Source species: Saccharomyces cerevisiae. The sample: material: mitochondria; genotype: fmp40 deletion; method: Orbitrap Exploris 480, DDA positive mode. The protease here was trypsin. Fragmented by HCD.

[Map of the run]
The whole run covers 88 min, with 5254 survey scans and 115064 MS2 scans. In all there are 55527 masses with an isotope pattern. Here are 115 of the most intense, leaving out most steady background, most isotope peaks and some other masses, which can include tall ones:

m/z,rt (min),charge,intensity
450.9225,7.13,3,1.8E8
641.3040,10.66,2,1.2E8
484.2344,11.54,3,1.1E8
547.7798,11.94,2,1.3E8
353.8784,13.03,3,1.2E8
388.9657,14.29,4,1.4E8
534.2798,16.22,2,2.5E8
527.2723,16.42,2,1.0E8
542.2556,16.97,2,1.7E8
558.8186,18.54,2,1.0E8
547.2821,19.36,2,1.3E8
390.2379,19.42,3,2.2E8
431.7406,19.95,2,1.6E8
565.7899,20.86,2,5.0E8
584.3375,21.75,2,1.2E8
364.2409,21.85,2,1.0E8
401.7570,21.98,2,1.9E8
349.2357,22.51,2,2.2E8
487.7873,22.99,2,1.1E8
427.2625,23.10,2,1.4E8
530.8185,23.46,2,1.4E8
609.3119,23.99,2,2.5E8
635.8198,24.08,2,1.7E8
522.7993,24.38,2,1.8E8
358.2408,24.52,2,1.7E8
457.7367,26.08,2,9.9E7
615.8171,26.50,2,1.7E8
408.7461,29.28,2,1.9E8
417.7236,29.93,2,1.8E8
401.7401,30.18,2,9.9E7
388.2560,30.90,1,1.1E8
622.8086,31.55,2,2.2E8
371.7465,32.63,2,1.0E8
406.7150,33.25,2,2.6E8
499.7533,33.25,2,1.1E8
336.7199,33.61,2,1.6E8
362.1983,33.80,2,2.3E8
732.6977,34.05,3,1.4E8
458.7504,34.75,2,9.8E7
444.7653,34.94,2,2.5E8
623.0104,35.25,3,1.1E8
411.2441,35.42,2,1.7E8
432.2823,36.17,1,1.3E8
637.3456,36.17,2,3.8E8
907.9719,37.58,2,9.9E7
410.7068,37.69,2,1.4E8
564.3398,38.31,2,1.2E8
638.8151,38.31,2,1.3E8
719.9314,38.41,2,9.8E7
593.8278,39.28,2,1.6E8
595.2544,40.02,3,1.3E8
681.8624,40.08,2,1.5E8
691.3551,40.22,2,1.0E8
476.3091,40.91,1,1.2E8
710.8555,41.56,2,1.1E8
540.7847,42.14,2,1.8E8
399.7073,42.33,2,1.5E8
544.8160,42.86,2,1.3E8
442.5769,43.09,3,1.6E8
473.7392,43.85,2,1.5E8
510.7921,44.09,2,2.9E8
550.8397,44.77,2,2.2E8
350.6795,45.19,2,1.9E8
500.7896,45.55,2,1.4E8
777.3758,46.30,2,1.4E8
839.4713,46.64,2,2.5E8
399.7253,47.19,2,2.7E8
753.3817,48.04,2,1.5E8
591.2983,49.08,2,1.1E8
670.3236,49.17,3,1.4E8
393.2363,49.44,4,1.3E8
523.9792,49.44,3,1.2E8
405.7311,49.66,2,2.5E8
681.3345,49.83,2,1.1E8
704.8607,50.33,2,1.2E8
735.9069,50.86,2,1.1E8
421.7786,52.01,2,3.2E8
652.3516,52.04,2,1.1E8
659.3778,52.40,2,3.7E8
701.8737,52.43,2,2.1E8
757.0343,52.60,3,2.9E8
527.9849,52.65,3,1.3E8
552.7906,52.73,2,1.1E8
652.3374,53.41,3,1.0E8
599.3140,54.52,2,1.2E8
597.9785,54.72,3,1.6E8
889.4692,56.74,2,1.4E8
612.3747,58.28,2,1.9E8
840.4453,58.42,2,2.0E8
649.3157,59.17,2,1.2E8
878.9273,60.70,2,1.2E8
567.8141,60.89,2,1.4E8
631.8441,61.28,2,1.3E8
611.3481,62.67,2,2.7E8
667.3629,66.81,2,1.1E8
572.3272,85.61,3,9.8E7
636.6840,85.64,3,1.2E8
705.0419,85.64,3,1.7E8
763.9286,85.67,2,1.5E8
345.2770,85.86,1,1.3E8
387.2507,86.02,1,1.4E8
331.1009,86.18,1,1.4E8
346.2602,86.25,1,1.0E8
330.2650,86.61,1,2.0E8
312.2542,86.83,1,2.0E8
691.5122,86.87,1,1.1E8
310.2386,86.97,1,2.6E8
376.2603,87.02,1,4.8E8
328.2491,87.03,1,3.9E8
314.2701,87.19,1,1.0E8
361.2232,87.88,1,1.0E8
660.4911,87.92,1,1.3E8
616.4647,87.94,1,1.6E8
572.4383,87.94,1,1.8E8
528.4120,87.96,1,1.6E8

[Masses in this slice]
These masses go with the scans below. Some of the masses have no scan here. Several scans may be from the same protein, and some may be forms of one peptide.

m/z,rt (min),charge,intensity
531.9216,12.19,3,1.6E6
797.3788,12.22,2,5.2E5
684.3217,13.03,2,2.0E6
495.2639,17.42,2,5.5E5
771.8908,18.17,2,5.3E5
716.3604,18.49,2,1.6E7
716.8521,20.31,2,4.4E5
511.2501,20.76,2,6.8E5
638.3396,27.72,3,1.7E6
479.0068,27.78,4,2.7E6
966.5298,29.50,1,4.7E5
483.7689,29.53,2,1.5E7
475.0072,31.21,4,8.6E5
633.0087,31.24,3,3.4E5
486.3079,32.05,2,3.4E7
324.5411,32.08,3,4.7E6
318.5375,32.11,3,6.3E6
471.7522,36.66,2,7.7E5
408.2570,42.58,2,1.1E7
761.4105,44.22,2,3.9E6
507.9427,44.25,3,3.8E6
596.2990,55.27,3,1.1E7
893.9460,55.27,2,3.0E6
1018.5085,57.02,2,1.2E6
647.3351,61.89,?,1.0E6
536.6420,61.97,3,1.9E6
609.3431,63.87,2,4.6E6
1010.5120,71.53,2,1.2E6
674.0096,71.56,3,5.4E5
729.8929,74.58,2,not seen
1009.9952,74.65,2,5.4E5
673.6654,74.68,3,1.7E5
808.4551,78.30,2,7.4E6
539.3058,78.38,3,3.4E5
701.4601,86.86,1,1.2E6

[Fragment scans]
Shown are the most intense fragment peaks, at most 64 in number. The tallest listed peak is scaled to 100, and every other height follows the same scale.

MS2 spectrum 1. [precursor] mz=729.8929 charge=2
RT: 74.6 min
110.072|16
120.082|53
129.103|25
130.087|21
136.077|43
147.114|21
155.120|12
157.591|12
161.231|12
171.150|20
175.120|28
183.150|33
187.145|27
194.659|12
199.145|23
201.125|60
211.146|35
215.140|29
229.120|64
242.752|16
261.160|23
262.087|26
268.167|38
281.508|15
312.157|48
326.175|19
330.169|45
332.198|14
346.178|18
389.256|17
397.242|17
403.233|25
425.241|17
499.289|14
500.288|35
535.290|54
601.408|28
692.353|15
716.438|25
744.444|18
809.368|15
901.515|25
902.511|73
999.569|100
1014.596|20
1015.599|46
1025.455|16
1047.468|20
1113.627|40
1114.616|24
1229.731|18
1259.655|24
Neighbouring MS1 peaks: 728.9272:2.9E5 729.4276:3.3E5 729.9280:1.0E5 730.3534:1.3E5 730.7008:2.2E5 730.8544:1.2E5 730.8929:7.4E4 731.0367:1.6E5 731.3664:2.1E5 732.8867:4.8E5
Assignment: VVM[Oxidation]NPWDVILTR
Est. probability: 0.99
From: Mitochondrial oxaloacetate transport protein (OAC1, P32332)
Peak annotations:
  999.569 y8+
  902.511 y7+
  1113.627 y9+
  500.288 y8++
  601.408 y5+
  175.120 y1+
  716.438 y6+
  199.145 b2+
  171.150 a2+
  346.178 b3+
  389.256 y3+

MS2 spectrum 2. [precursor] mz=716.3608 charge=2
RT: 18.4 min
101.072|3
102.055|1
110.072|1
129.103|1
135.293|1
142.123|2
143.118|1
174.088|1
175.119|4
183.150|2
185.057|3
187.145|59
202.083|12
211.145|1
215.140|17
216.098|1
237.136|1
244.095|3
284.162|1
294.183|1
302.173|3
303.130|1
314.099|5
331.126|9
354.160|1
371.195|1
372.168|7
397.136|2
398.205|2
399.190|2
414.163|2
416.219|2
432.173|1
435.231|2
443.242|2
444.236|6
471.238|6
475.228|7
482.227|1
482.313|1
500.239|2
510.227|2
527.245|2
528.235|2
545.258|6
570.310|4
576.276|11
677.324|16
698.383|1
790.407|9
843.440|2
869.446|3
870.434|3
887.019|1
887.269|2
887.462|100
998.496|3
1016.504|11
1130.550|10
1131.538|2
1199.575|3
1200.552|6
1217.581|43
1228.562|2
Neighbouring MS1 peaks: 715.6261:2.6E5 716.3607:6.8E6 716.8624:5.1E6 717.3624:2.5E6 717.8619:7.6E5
Assignment: TISNEPLTTGNER
Est. probability: 0.99
From: Small ribosomal subunit protein mS43 (MRP1, P10662)
Peak annotations:
  887.462 y8+
  187.145 a2+
  1217.581 y11+
  215.140 b2+
  677.324 y6+
  202.083 internal SN
  1016.504 y9+
  576.276 y5+
  1130.550 y10+
  331.126 internal SNE
  790.407 y7+
  475.228 y4+
  444.236 y8++
  1200.552 y11-NH3+
  545.258 b5+
  175.119 y1+
  302.173 b3+
  870.434 y8-NH3+
  244.095 internal NE
  998.496 y9-H2O+
  869.446 y8-H2O+
  1199.575 y11-H2O+
  183.150 internal PL-CO
  398.205 b4-H2O+
  435.231 y8-H2O++
  527.245 b5-H2O+
  528.235 b5-NH3+
  416.219 b4+
  500.239 y9-NH3++
  399.190 b4-NH3+
  211.145 internal PL
  284.162 b3-H2O+
  174.088 internal SN-CO
  102.055 immonium E
  216.098 internal NE-CO

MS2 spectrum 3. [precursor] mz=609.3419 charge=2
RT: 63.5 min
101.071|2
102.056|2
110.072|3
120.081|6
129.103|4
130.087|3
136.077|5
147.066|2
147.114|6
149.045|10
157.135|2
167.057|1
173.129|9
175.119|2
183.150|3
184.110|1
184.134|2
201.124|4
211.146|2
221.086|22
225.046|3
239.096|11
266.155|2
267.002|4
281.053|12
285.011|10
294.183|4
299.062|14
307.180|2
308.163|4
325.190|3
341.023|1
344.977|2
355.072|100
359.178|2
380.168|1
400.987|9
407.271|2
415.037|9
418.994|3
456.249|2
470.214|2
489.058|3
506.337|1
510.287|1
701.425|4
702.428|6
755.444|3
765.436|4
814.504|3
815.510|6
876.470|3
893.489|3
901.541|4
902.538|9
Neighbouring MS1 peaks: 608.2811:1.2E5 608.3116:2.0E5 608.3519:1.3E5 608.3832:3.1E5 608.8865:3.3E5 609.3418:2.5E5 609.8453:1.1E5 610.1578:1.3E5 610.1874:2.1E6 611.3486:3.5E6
Assignment: NPIQGMAVIFK
Est. probability: 0.90
From: Mitochondrial oxaloacetate transport protein (OAC1, P32332)
Peak annotations:
  120.081 immonium F
  147.114 y1+
  129.103 y1-H2O+
  308.163 b3-NH3+
  765.436 y7+
  294.183 y2+
  876.470 y8-NH3+
  130.087 y1-NH3+
  325.190 b3+
  893.489 y8+
  407.271 y3+
  101.071 immonium Q
  307.180 b3-H2O+
  506.337 y4+
  184.110 a2+

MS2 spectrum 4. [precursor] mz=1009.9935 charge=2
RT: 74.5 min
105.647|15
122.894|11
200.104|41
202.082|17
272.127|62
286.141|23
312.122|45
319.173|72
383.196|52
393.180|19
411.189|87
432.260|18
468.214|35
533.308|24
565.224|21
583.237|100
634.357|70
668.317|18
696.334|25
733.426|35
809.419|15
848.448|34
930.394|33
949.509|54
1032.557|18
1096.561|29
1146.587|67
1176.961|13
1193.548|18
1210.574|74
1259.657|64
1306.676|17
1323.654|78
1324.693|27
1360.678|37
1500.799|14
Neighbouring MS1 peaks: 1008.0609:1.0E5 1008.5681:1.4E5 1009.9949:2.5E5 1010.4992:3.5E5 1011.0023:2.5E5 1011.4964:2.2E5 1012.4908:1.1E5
Assignment: [Gln->pyro-Glu]-QAEVGDILNM[Oxidation]TDVTTLGSR
Est. probability: 0.99
From: Large ribosomal subunit protein bL21m (MRPL49, P40858)
Peak annotations:
  583.237 b6+
  411.189 b4+
  1323.654 y12+
  1210.574 y11+
  319.173 y3+
  634.357 y6+
  1146.587 y11-CH4SO+
  272.127 internal VGD
  949.509 y9+
  383.196 a4+
  312.122 b3+
  733.426 y7+
  468.214 b5+
  848.448 y8+
  696.334 b7+
  533.308 y5+
  286.141 internal EVG
  565.224 b6-H2O+
  393.180 b4-H2O+
  432.260 y4+
  1193.548 y11-NH3+
  809.419 b8+

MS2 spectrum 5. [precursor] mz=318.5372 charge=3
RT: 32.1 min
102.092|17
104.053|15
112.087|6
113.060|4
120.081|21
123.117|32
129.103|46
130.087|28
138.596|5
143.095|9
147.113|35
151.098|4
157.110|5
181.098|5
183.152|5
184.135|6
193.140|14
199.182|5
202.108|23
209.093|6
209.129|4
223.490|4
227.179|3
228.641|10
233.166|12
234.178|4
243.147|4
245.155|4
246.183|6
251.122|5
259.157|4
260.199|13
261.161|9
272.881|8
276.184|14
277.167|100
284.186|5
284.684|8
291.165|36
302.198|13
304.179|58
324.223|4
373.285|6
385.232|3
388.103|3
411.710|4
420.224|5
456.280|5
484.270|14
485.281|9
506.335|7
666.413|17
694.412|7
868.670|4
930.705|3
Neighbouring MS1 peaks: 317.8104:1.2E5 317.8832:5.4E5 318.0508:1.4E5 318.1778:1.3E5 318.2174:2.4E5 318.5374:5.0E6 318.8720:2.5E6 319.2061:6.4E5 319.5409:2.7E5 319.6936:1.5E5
Assignment: RFPT[Dehydrated]PILK
Est. probability: 0.85
From: ATP synthase subunit J, mitochondrial (ATP18, P81450)
Peak annotations:
  304.179 b2+
  129.103 y1-H2O+
  291.165 b5++
  147.113 y1+
  130.087 y1-NH3+
  120.081 immonium F
  666.413 a6+
  484.270 b4+
  276.184 a2+
  260.199 y2+
  694.412 b6+
  112.087 immonium R-NH3
  373.285 y3+

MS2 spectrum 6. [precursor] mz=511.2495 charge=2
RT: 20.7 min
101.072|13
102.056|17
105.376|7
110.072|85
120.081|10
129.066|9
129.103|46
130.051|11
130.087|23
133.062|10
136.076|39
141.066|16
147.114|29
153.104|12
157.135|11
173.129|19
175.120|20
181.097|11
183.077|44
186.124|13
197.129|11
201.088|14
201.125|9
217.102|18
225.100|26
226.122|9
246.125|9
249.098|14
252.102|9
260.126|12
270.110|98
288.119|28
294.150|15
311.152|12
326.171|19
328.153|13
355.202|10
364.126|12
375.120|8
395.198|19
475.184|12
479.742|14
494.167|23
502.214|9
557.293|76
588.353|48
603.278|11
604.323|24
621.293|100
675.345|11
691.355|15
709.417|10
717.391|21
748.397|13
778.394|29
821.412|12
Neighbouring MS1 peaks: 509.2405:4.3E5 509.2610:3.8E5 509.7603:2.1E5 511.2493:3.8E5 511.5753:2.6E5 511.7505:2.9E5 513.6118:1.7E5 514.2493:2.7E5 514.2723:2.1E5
Assignment: [Acetyl]-SASIPETM[Oxidation]K
Est. probability: 0.99
From: Uncharacterized protein YNL134C (YNL134C, P53912)
Peak annotations:
  621.293 y5+
  270.110 b3-H2O+
  557.293 y5-CH4SO+
  129.103 y1-H2O+
  183.077 b2-H2O+
  147.114 y1+
  288.119 b3+
  130.087 y1-NH3+
  395.198 y3+
  102.056 a1+
  294.150 y2+
  201.088 b2+
  328.153 internal PET
  260.126 a3+
  821.412 y7+
  311.152 y5++
  603.278 y5-H2O+
  130.051 b1+

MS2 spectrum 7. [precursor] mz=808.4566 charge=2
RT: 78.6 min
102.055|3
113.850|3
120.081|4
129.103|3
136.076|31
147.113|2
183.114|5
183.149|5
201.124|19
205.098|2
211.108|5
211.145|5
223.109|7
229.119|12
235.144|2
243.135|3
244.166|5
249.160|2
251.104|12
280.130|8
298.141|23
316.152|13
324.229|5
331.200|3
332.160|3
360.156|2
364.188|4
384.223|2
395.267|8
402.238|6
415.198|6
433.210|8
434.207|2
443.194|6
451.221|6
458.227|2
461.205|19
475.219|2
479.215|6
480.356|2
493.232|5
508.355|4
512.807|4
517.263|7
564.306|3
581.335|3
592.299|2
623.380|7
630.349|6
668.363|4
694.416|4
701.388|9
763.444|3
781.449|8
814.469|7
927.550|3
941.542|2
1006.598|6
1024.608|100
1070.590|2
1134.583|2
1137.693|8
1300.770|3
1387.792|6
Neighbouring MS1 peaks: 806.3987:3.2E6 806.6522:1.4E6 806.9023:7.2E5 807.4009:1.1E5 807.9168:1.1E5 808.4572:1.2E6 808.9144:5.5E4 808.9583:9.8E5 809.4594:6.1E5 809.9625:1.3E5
Assignment: EVSYIPLLAIDASPK
Est. probability: 0.99
From: Small ribosomal subunit protein mS43 (MRP1, P10662)
Peak annotations:
  1024.608 y10+
  136.076 immonium Y
  298.141 b3-H2O+
  201.124 a2+
  461.205 b4-H2O+
  316.152 b3+
  251.104 internal SY
  229.119 b2+
  701.388 y7+
  1137.693 y11+
  395.267 internal PLLA
  814.469 y8+
  223.109 internal SY-CO
  517.263 y5+
  623.380 internal PLLAID
  630.349 y6+
  479.215 b4+
  1387.792 y13+
  402.238 y4+
  1006.598 y10-H2O+
  451.221 a4+
  211.145 internal IP
  324.229 internal IPL
  183.149 internal IP-CO
  244.166 y2+
  211.108 b2-H2O+
  512.807 y10++
  508.355 internal PLLAI
  364.188 internal SYI
  927.550 y9+
  102.055 a1+
  331.200 y3+
  564.306 a5+
  129.103 y1-H2O+
  384.223 y4-H2O+
  147.113 y1+
  592.299 b5+

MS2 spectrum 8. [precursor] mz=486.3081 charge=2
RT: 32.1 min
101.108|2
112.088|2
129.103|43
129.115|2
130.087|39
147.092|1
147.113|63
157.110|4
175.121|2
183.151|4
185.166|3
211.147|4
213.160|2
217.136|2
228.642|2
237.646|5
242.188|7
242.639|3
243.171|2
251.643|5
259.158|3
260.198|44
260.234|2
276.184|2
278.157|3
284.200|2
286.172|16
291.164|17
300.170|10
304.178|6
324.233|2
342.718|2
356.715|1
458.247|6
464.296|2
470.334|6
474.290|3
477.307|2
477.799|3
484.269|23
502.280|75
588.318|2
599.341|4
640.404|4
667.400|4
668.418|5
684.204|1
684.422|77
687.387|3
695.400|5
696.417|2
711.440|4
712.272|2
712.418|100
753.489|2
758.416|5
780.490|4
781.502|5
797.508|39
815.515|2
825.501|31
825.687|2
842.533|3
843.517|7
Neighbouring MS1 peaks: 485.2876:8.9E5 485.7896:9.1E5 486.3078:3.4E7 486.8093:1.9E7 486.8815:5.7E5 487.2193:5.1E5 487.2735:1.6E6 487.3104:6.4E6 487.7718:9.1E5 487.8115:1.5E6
Relative to scan 5, this peptide measures about 18.01 Da heavier. Recurring here: that scan's b2+, y1+ and y2+. Moved by the same mass, divided by the ion's charge: that scan's b4+ to 502.280, b5++ to 300.170, b6+ to 712.418.
Assignment: RFPTPILK
Est. probability: 0.99
From: ATP synthase subunit J, mitochondrial (ATP18, P81450)
Peak annotations:
  712.418 b6+
  684.422 a6+
  502.280 b4+
  147.113 y1+
  260.198 y2+
  129.103 y1-H2O+
  797.508 a7+
  130.087 y1-NH3+
  825.501 b7+
  484.269 b4-H2O+
  291.164 b5-H2O++
  300.170 b5++
  242.188 y2-H2O+
  304.178 b2+
  470.334 y4+
  251.643 b4++
  183.151 internal PI-CO
  211.147 internal PI
  242.639 b4-H2O++
  477.799 precursor-NH3++
  477.307 precursor-H2O++
  276.184 a2+
  129.115 a1+
  101.108 immonium K
  112.088 immonium R-NH3
  243.171 y2-NH3+
  356.715 b6++

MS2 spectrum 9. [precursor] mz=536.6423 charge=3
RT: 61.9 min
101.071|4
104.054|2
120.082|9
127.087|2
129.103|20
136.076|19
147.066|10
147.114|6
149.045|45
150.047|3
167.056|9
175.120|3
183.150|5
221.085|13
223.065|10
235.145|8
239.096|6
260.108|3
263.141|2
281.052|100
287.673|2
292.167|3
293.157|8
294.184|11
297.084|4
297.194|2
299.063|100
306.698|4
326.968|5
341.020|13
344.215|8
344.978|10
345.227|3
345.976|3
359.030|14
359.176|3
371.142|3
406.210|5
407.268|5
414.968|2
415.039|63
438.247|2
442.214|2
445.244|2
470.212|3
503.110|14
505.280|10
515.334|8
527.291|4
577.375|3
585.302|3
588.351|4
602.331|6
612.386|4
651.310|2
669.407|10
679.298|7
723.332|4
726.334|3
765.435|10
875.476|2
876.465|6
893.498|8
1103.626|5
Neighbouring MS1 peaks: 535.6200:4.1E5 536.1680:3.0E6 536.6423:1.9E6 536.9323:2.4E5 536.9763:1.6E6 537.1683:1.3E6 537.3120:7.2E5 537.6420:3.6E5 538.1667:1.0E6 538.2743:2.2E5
Compared with scan 3, this peptide measures about 390.24 Da heavier. Shared peaks include that scan's y1+, y2+, y3+, y7+ and y8+.
Assignment: VYKNPIQGMAVIFK
Est. probability: 0.99
From: Mitochondrial oxaloacetate transport protein (OAC1, P32332)
Peak annotations:
  129.103 y1-H2O+
  136.076 immonium Y
  294.184 y2+
  765.435 y7+
  505.280 b4+
  120.082 immonium F
  235.145 a2+
  893.498 y8+
  293.157 b5-NH3++
  876.465 y8-NH3+
  147.114 y1+
  602.331 b5+
  1103.626 y10+
  407.268 y3+
  101.071 immonium Q
  577.375 y5+
  585.302 b5-NH3+
  263.141 b2+
  104.054 immonium M

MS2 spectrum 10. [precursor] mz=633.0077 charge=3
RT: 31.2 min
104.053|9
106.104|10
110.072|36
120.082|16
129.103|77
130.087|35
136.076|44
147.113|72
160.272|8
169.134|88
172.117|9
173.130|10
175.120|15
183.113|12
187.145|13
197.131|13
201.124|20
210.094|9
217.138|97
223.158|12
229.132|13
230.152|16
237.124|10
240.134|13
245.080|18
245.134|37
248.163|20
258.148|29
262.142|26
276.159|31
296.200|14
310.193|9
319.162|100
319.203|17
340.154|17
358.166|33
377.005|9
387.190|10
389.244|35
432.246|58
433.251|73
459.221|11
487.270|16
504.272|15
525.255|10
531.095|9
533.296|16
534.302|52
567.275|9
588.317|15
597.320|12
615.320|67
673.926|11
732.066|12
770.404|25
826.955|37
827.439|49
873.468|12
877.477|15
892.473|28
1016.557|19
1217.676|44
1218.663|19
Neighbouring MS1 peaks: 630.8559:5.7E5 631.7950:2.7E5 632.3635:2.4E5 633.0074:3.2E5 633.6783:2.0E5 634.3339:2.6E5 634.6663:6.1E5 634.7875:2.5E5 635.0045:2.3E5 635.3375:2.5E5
Assignment: IMLANHPDKGGSPFLATK
Est. probability: 0.90
From: Mitochondrial import inner membrane translocase subunit TIM14 (PAM18, Q07914)
Peak annotations:
  217.138 a2+
  129.103 y1-H2O+
  433.251 internal FLAT
  147.113 y1+
  1217.676 y12+
  245.134 b2+
  826.955 y16++
  110.072 immonium H
  130.087 y1-NH3+
  892.473 y17++
  770.404 y15++
  248.163 y2+
  319.203 y3+
  120.082 immonium F
  230.152 y2-H2O+
  877.477 y9+
  104.053 immonium M

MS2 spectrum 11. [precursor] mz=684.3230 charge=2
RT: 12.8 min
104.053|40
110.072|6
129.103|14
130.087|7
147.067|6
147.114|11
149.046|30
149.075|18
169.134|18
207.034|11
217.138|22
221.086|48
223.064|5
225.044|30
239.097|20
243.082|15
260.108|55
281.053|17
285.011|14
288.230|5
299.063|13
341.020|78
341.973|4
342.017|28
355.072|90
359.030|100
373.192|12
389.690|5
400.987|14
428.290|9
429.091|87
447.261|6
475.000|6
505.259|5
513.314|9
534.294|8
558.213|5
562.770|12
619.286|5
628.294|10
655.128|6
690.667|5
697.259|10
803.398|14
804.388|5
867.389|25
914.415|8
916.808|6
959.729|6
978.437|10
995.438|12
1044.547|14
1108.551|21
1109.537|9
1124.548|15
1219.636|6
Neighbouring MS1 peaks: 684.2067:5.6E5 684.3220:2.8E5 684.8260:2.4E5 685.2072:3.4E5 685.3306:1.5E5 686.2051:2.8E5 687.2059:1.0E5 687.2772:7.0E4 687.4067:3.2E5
Assignment: MQLQGEM[Oxidation]SASAAK
Est. probability: 0.99
From: Mitochondrial oxaloacetate transport protein (OAC1, P32332)
Peak annotations:
  260.108 b2+
  104.053 immonium M
  867.389 y9+
  1108.551 y11+
  243.082 b2-NH3+
  129.103 y1-H2O+
  803.398 y9-CH4SO+
  373.192 b3+
  995.438 y10+
  147.114 y1+
  978.437 y10-NH3+
  534.294 y6+
  130.087 y1-NH3+
  447.261 y5+

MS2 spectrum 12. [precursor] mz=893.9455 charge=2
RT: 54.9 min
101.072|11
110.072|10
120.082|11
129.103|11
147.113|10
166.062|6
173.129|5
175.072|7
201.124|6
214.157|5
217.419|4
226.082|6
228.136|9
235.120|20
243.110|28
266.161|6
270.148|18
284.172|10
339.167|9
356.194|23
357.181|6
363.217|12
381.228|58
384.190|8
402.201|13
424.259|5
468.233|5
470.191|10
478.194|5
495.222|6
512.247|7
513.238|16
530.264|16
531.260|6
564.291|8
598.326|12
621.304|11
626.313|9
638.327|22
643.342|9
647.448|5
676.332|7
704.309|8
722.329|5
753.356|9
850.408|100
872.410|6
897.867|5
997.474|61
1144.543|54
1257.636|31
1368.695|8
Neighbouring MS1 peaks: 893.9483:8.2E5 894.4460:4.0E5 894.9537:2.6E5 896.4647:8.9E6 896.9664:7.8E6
Assignment: SSLNQLFFPDQEPHK
Est. probability: 0.99
From: Mitochondrial oxaloacetate transport protein (OAC1, P32332)
Peak annotations:
  850.408 y7+
  997.474 y8+
  381.228 y3+
  1144.543 y9+
  1257.636 y10+
  243.110 internal NQ
  356.194 internal LNQ
  638.327 y5+
  235.120 internal PH
  270.148 b3-H2O+
  530.264 b5+
  513.238 b5-NH3+
  402.201 b4+
  363.217 y3-H2O+
  621.304 y5-NH3+
  101.072 immonium Q
  129.103 y1-H2O+
  120.082 immonium F
  470.191 internal PDQE
  147.113 y1+
  110.072 immonium H
  284.172 y2+
  753.356 y6+
  626.313 b6-NH3+
  228.136 internal LN
  643.342 b6+
  384.190 b4-H2O+
  175.072 b2+
  512.247 b5-H2O+
  266.161 y2-H2O+
  201.124 internal SL
  173.129 internal SL-CO

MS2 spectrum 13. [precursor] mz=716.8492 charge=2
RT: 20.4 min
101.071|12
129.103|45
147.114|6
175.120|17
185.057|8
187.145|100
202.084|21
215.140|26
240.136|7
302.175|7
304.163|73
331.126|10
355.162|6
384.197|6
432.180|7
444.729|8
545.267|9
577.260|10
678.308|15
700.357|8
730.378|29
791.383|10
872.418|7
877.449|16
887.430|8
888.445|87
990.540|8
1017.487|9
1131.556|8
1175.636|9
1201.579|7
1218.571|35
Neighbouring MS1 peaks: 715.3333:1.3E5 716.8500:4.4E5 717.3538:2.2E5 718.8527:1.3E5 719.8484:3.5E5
Relative to scan 2, the neutral mass is about 0.98 Da heavier. Shared peaks include that scan's b2+, b3+, b5+ and y1+. Shifted by that mass, divided by the ion's charge: scan 2's y5+ to 577.260, y6+ to 678.308, y7+ to 791.383, y8+ to 888.445, y8++ to 444.729.
Assignment: TISNEPLTTGN[Deamidated]ER
Est. probability: 0.99
From: Small ribosomal subunit protein mS43 (MRP1, P10662)
Peak annotations:
  187.145 a2+
  888.445 y8+
  304.163 y2+
  1218.571 y11+
  215.140 b2+
  202.084 internal SN
  175.120 y1+
  678.308 y6+
  331.126 internal SNE
  577.260 y5+
  791.383 y7+
  545.267 b5+
  1017.487 y9+
  444.729 y8++
  1131.556 y10+
  302.175 b3+

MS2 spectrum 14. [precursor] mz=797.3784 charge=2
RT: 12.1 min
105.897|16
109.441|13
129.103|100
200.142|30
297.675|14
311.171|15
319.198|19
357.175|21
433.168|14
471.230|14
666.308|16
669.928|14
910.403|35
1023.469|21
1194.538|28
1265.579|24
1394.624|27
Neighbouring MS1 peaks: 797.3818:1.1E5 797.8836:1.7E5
Assignment: AKEAGNLEDSEMTAK
Est. probability: 0.90
From: Small ribosomal subunit protein mS43 (MRP1, P10662)
Peak annotations:
  129.103 y1-H2O+
  910.403 y8+
  200.142 b2+
  1194.538 y11+
  1394.624 y13+
  1265.579 y12+
  1023.469 y9+
  319.198 y3+
  666.308 y6+
  311.171 b3-H2O+

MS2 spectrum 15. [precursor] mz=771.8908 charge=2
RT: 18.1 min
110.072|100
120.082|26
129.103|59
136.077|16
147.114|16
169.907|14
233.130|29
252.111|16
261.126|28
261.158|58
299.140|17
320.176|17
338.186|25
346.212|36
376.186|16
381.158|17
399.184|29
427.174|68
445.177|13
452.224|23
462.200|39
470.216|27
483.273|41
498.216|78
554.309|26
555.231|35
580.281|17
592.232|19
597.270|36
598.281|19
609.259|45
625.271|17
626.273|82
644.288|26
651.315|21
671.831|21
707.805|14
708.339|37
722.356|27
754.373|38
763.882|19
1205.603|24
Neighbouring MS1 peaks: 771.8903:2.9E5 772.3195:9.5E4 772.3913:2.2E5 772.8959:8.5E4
Assignment: LSHNQQLAQFN[Deamidated]NK
Est. probability: 0.90
Could also be: LSHNQQLAQFNN[Deamidated]K, 0.05
From: Presequence translocated-associated motor subunit PAM17, mitochondrial (PAM17, P36147)
Peak annotations under the best match:
  110.072 immonium H
  129.103 y1-H2O+
  261.158 y2+
  462.200 internal AQFN[Deamidated]
  708.339 b6+
  722.356 y6+
  120.082 immonium F
  338.186 b3+
  1205.603 y10+
  452.224 b4+
  651.315 y5+
  671.831 y11++
  580.281 b5+
  320.176 b3-H2O+
  376.186 y3+
  147.114 y1+

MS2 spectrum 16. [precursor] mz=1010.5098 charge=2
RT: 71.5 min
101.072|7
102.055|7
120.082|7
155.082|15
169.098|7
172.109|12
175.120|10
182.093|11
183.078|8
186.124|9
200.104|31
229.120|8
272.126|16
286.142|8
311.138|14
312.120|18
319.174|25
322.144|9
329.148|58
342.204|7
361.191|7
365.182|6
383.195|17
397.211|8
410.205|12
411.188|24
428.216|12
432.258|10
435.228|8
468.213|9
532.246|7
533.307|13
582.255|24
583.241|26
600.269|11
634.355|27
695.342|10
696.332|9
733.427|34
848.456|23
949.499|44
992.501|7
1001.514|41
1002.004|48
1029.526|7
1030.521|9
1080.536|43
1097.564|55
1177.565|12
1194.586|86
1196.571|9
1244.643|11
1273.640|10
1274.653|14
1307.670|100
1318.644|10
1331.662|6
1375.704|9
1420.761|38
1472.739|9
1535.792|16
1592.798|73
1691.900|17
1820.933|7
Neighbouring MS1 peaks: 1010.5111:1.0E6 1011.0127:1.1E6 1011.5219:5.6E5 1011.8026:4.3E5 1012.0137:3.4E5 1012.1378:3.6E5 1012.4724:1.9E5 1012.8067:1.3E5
Relative to scan 4, this peptide measures about 1.03 Da heavier. Shared peaks include that scan's y3+, y4+, y5+, y6+, y7+, y8+ and y9+.
Assignment: QAEVGDILNMTDVTTLGSR
Est. probability: 0.99
From: Large ribosomal subunit protein bL21m (MRPL49, P40858)
Peak annotations:
  1307.670 y12+
  1194.586 y11+
  1592.798 y15+
  329.148 b3+
  1002.004 precursor-NH3++
  949.499 y9+
  1080.536 y10+
  1001.514 precursor-H2O++
  1420.761 y13+
  733.427 y7+
  200.104 b2+
  634.355 y6+
  583.241 b6-NH3+
  319.174 y3+
  411.188 b4-NH3+
  582.255 b6-H2O+
  848.456 y8+
  312.120 b3-NH3+
  1535.792 y14+
  272.126 internal VGD
  311.138 b3-H2O+
  533.307 y5+
  1177.565 y11-NH3+
  172.109 a2+
  410.205 b4-H2O+
  428.216 b4+
  182.093 b2-H2O+
  600.269 b6+
  175.120 y1+
  432.258 y4+
  695.342 b7-H2O+
  468.213 b5-NH3+
  696.332 b7-NH3+
  229.120 internal EV
  183.078 b2-NH3+
  286.142 internal EVG
  1820.933 y17+
  342.204 internal DIL
  101.072 a1+
  102.055 immonium E

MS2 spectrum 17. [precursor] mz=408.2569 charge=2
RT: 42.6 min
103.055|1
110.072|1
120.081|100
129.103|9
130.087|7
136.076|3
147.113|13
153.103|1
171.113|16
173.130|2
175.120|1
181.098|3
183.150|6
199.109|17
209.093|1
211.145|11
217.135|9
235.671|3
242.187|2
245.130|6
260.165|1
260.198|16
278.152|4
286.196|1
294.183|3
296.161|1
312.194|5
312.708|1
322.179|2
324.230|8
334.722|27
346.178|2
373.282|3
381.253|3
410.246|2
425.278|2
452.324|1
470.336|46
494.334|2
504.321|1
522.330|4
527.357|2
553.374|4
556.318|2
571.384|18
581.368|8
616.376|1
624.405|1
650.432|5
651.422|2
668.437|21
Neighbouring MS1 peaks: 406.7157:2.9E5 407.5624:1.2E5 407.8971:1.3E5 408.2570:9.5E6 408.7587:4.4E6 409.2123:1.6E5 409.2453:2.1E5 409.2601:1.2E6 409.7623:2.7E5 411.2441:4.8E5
Against scan 8, the neutral mass is about 156.10 Da lighter. Recurring here: that scan's y1+, y2+ and y4+. Moved by the same mass: scan 8's b4+ to 346.178 (b3+ here), b6+ to 556.318 (b5+ here).
Assignment: FPTPILK
Est. probability: 0.99
From: ATP synthase subunit J, mitochondrial (ATP18, P81450)
Peak annotations:
  120.081 immonium F
  470.336 y4+
  334.722 y6++
  668.437 y6+
  571.384 y5+
  199.109 internal PT
  260.198 y2+
  171.113 internal PT-CO
  147.113 y1+
  211.145 internal PI
  129.103 y1-H2O+
  217.135 a2+
  324.230 internal PIL
  130.087 y1-NH3+
  245.130 b2+
  183.150 internal PI-CO
  312.194 internal TPI
  650.432 y6-H2O+
  522.330 internal PTPIL
  278.152 internal PTP-H2O
  553.374 y5-H2O+
  294.183 internal TPI-H2O
  235.671 y4++
  373.282 y3+
  181.098 internal PT-H2O
  346.178 b3+
  242.187 y2-H2O+
  556.318 b5+
  425.278 internal TPIL
  296.161 internal PTP
  452.324 y4-H2O+
  286.196 y5++

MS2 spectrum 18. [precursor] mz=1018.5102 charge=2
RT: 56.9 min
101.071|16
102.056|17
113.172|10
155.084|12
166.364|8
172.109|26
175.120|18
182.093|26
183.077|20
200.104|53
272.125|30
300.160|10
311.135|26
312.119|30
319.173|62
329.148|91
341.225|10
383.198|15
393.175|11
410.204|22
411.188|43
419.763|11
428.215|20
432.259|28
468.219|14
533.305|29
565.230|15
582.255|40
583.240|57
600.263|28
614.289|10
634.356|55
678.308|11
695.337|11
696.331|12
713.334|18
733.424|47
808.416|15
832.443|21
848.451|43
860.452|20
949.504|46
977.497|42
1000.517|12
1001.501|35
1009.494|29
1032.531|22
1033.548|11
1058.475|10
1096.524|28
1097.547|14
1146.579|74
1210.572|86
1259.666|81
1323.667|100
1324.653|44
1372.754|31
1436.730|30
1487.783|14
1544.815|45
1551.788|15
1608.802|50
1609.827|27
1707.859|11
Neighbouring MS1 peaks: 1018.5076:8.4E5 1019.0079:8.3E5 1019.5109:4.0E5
Compared with scan 16, the neutral mass is about 16.00 Da heavier. The peaks in common include that scan's y1+, y3+, y4+, y5+, y6+, y7+, y8+ and y9+. Moved by the same mass: scan 16's y10+ to 1096.524, y11+ to 1210.572, y12+ to 1323.667, y13+ to 1436.730, y14+ to 1551.788.
Assignment: QAEVGDILNM[Oxidation]TDVTTLGSR
Est. probability: 0.99
From: Large ribosomal subunit protein bL21m (MRPL49, P40858)
Peak annotations:
  1323.667 y12+
  329.148 b3+
  1210.572 y11+
  1259.666 y12-CH4SO+
  1146.579 y11-CH4SO+
  319.173 y3+
  583.240 b6-NH3+
  634.356 y6+
  200.104 b2+
  1608.802 y15+
  733.424 y7+
  949.504 y9+
  411.188 b4-NH3+
  848.451 y8+
  582.255 b6-H2O+
  1372.754 y13-CH4SO+
  1436.730 y13+
  272.125 internal VGD
  312.119 b3-NH3+
  533.305 y5+
  1009.494 precursor-H2O++
  600.263 b6+
  432.259 y4+
  1096.524 y10+
  311.135 b3-H2O+
  172.109 a2+
  182.093 b2-H2O+
  410.204 b4-H2O+
  1032.531 y10-CH4SO+
  183.077 b2-NH3+
  428.215 b4+
  175.120 y1+
  102.056 immonium E
  101.071 a1+
  808.416 b8-H2O+
  1551.788 y14+
  1487.783 y14-CH4SO+
  696.331 b7-NH3+
  1707.859 y16+
  695.337 b7-H2O+

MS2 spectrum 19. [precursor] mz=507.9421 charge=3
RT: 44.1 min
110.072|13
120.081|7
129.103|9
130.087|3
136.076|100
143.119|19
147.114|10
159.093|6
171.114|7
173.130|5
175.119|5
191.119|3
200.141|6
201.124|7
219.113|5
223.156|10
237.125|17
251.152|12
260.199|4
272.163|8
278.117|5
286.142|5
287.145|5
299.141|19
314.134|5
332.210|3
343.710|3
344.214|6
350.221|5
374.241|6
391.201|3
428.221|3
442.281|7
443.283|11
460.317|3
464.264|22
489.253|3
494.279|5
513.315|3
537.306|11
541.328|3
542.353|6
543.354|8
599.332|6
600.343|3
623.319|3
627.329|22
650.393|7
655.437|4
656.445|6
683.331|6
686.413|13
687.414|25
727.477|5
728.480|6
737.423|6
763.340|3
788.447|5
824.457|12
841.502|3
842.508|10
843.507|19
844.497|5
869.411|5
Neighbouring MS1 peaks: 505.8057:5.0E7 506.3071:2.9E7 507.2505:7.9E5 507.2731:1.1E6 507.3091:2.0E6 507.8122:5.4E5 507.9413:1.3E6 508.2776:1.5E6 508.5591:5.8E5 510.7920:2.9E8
Assignment: HIVNYASSLYNLK
Est. probability: 0.99
From: Small ribosomal subunit protein mS43 (MRP1, P10662)
Peak annotations:
  136.076 immonium Y
  464.264 b4+
  627.329 b5+
  110.072 immonium H
  824.457 y7+
  251.152 b2+
  537.306 y4+
  223.156 a2+
  147.114 y1+
  129.103 y1-H2O+
  201.124 internal SL
  650.393 y5+
  374.241 y3+
  599.332 a5+
  737.423 y6+
  278.117 internal NY
  350.221 b3+
  173.130 internal SL-CO
  260.199 y2+
  391.201 internal LYN
  332.210 b3-H2O+
  130.087 y1-NH3+

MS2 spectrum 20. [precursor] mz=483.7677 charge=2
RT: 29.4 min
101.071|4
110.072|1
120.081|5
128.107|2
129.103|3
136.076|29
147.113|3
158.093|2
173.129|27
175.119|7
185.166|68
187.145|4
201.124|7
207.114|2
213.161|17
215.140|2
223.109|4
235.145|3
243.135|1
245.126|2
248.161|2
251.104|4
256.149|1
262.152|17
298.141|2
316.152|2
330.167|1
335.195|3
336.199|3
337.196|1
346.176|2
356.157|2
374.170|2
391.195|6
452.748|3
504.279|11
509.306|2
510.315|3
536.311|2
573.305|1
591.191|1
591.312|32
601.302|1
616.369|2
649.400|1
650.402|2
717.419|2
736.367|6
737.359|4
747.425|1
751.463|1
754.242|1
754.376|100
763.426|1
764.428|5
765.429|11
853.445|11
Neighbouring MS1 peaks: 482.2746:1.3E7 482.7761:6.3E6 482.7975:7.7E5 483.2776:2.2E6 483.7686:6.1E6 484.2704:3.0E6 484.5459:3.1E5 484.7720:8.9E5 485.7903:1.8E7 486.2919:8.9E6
Assignment: LVYSIESR
Est. probability: 0.99
From: Mitochondrial oxaloacetate transport protein (OAC1, P32332)
Peak annotations:
  754.376 y6+
  185.166 a2+
  591.312 y5+
  136.076 immonium Y
  173.129 internal SI-CO
  213.161 b2+
  262.152 y2+
  504.279 y4+
  853.445 y7+
  175.119 y1+
  201.124 internal SI
  736.367 y6-H2O+
  391.195 y3+
  251.104 internal YS
  223.109 internal YS-CO
  245.126 y2-NH3+
  158.093 y1-NH3+
  215.140 internal IE-CO
  374.170 y3-NH3+
  573.305 y5-H2O+
  243.135 internal IE
  330.167 internal SIE

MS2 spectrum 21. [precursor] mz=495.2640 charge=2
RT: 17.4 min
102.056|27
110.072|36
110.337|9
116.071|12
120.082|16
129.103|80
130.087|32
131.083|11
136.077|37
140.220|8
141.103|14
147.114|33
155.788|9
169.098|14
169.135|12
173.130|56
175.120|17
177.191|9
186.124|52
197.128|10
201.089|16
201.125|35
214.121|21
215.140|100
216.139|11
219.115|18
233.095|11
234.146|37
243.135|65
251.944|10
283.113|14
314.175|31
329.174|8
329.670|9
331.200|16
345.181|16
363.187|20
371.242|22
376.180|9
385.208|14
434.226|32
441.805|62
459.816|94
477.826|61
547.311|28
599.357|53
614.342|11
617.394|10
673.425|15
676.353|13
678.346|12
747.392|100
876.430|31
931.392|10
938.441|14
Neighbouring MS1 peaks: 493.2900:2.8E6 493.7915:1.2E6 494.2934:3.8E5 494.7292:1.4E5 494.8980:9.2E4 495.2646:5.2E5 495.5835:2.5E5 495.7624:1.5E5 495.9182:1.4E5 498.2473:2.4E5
Assignment: LEAELAESK
Est. probability: 0.99
From: Tropomyosin-1 (TPM1, P17536)
Peak annotations:
  215.140 a2+
  747.392 y7+
  129.103 y1-H2O+
  243.135 b2+
  234.146 y2+
  147.114 y1+
  434.226 y4+
  130.087 y1-NH3+
  314.175 b3+
  876.430 y8+
  547.311 y5+
  102.056 immonium E
  363.187 y3+
  345.181 y3-H2O+
  385.208 internal AELA
  676.353 y6+
  329.670 y6-H2O++

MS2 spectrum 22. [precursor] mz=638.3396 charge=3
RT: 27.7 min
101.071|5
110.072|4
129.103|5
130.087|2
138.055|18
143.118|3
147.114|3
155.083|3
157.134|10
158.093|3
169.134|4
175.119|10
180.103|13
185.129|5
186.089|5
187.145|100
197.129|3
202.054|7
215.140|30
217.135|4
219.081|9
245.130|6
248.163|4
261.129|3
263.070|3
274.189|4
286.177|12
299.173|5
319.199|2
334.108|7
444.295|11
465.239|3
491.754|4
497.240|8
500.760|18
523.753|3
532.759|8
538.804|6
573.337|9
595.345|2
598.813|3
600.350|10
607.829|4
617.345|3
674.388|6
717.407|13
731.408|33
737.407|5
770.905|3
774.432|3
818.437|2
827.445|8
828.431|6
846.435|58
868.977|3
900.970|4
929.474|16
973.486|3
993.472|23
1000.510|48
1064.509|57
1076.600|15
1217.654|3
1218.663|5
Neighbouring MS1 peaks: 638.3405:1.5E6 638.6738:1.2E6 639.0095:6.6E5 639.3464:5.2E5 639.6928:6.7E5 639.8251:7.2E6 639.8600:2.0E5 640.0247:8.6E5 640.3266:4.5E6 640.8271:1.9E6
Compared with scan 10, the neutral mass is about 16.00 Da heavier. The peaks in common include scan 10's y1+, y2+, y3+ and y12+. Moved by the same mass: that scan's b2+ to 261.129.
Assignment: IM[Oxidation]LANHPDKGGSPFLATK
Est. probability: 0.90
From: Mitochondrial import inner membrane translocase subunit TIM14 (PAM18, Q07914)
Peak annotations:
  129.103 y1-H2O+
  110.072 immonium H
  248.163 y2+
  147.114 y1+
  261.129 b2+
  197.129 b2-CH4SO+
  1217.654 y12+
  319.199 y3+
  130.087 y1-NH3+
  818.437 y16-NH3++

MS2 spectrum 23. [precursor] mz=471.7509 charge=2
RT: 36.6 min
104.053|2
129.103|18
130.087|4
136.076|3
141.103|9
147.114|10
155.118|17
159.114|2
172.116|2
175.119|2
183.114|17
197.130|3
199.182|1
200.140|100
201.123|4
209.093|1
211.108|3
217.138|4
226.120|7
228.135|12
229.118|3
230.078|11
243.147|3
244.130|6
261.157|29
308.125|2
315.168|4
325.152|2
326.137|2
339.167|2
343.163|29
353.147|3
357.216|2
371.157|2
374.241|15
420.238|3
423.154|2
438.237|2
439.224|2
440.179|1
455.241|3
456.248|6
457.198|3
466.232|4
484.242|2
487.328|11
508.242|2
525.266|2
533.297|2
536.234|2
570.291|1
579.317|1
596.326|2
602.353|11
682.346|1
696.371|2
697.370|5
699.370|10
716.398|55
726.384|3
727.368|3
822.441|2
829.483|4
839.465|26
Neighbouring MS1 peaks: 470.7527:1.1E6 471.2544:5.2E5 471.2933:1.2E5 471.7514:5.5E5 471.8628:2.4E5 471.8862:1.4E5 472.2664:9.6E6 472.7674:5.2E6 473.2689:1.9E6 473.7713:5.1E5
Assignment: [Gln->pyro-Glu]-QLNASLADK
Est. probability: 0.90
From: Elongation factor 1-beta (EFB1, P32471)
Peak annotations:
  129.103 y1-H2O+
  147.114 y1+
  244.130 y2-H2O+
  130.087 y1-NH3+
  315.168 y3-H2O+
  197.130 a2+
  339.167 b3+
  533.297 y5+

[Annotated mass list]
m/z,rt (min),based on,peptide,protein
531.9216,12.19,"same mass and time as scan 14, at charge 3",AKEAGNLEDSEMTAK,MRP1
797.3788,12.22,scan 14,AKEAGNLEDSEMTAK,MRP1
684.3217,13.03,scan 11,MQLQGEM[Oxidation]SASAAK,OAC1
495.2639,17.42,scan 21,LEAELAESK,TPM1
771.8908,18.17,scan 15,LSHNQQLAQFN[Deamidated]NK (site uncertain),PAM17
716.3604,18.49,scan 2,TISNEPLTTGNER,MRP1
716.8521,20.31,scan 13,TISNEPLTTGN[Deamidated]ER,MRP1
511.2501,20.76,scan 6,[Acetyl]-SASIPETM[Oxidation]K,YNL134C
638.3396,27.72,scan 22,IM[Oxidation]LANHPDKGGSPFLATK,PAM18
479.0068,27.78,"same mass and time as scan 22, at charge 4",IM[Oxidation]LANHPDKGGSPFLATK,PAM18
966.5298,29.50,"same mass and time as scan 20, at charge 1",LVYSIESR,OAC1
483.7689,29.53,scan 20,LVYSIESR,OAC1
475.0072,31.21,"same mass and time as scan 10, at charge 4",IMLANHPDKGGSPFLATK,PAM18
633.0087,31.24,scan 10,IMLANHPDKGGSPFLATK,PAM18
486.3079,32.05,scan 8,RFPTPILK,ATP18
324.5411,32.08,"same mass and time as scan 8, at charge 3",RFPTPILK,ATP18
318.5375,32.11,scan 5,RFPT[Dehydrated]PILK,ATP18
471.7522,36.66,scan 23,[Gln->pyro-Glu]-QLNASLADK,EFB1
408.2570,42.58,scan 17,FPTPILK,ATP18
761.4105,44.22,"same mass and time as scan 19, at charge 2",HIVNYASSLYNLK,MRP1
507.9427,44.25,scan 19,HIVNYASSLYNLK,MRP1
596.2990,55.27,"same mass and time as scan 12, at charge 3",SSLNQLFFPDQEPHK,OAC1
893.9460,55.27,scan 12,SSLNQLFFPDQEPHK,OAC1
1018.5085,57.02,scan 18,QAEVGDILNM[Oxidation]TDVTTLGSR,MRPL49
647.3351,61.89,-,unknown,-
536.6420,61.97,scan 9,VYKNPIQGMAVIFK,OAC1
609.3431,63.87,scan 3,NPIQGMAVIFK,OAC1
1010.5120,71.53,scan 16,QAEVGDILNMTDVTTLGSR,MRPL49
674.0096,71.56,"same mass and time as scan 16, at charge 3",QAEVGDILNMTDVTTLGSR,MRPL49
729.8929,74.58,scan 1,VVM[Oxidation]NPWDVILTR,OAC1
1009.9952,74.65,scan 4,[Gln->pyro-Glu]-QAEVGDILNM[Oxidation]TDVTTLGSR,MRPL49
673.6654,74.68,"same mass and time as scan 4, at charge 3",[Gln->pyro-Glu]-QAEVGDILNM[Oxidation]TDVTTLGSR,MRPL49
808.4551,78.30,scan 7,EVSYIPLLAIDASPK,MRP1
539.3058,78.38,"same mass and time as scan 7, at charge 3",EVSYIPLLAIDASPK,MRP1
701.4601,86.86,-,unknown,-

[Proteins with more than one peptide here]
- Scans 1, 3, 9, 11, 12 and 20: 6 peptides of Mitochondrial oxaloacetate transport protein (OAC1, P32332). These scans cover residues 50-76, 110-124, 245-256 and 312-319 of its 324 residues.
- Scans 2, 7, 13, 14 and 19: 4 peptides of Small ribosomal subunit protein mS43 (MRP1, P10662). These scans cover residues 79-91, 125-137, 231-245 and 264-278 of its 321 residues.
- Scans 5, 8 and 17: 2 peptides of ATP synthase subunit J, mitochondrial (ATP18, P81450). These scans cover residues 4-11 of its 59 residues.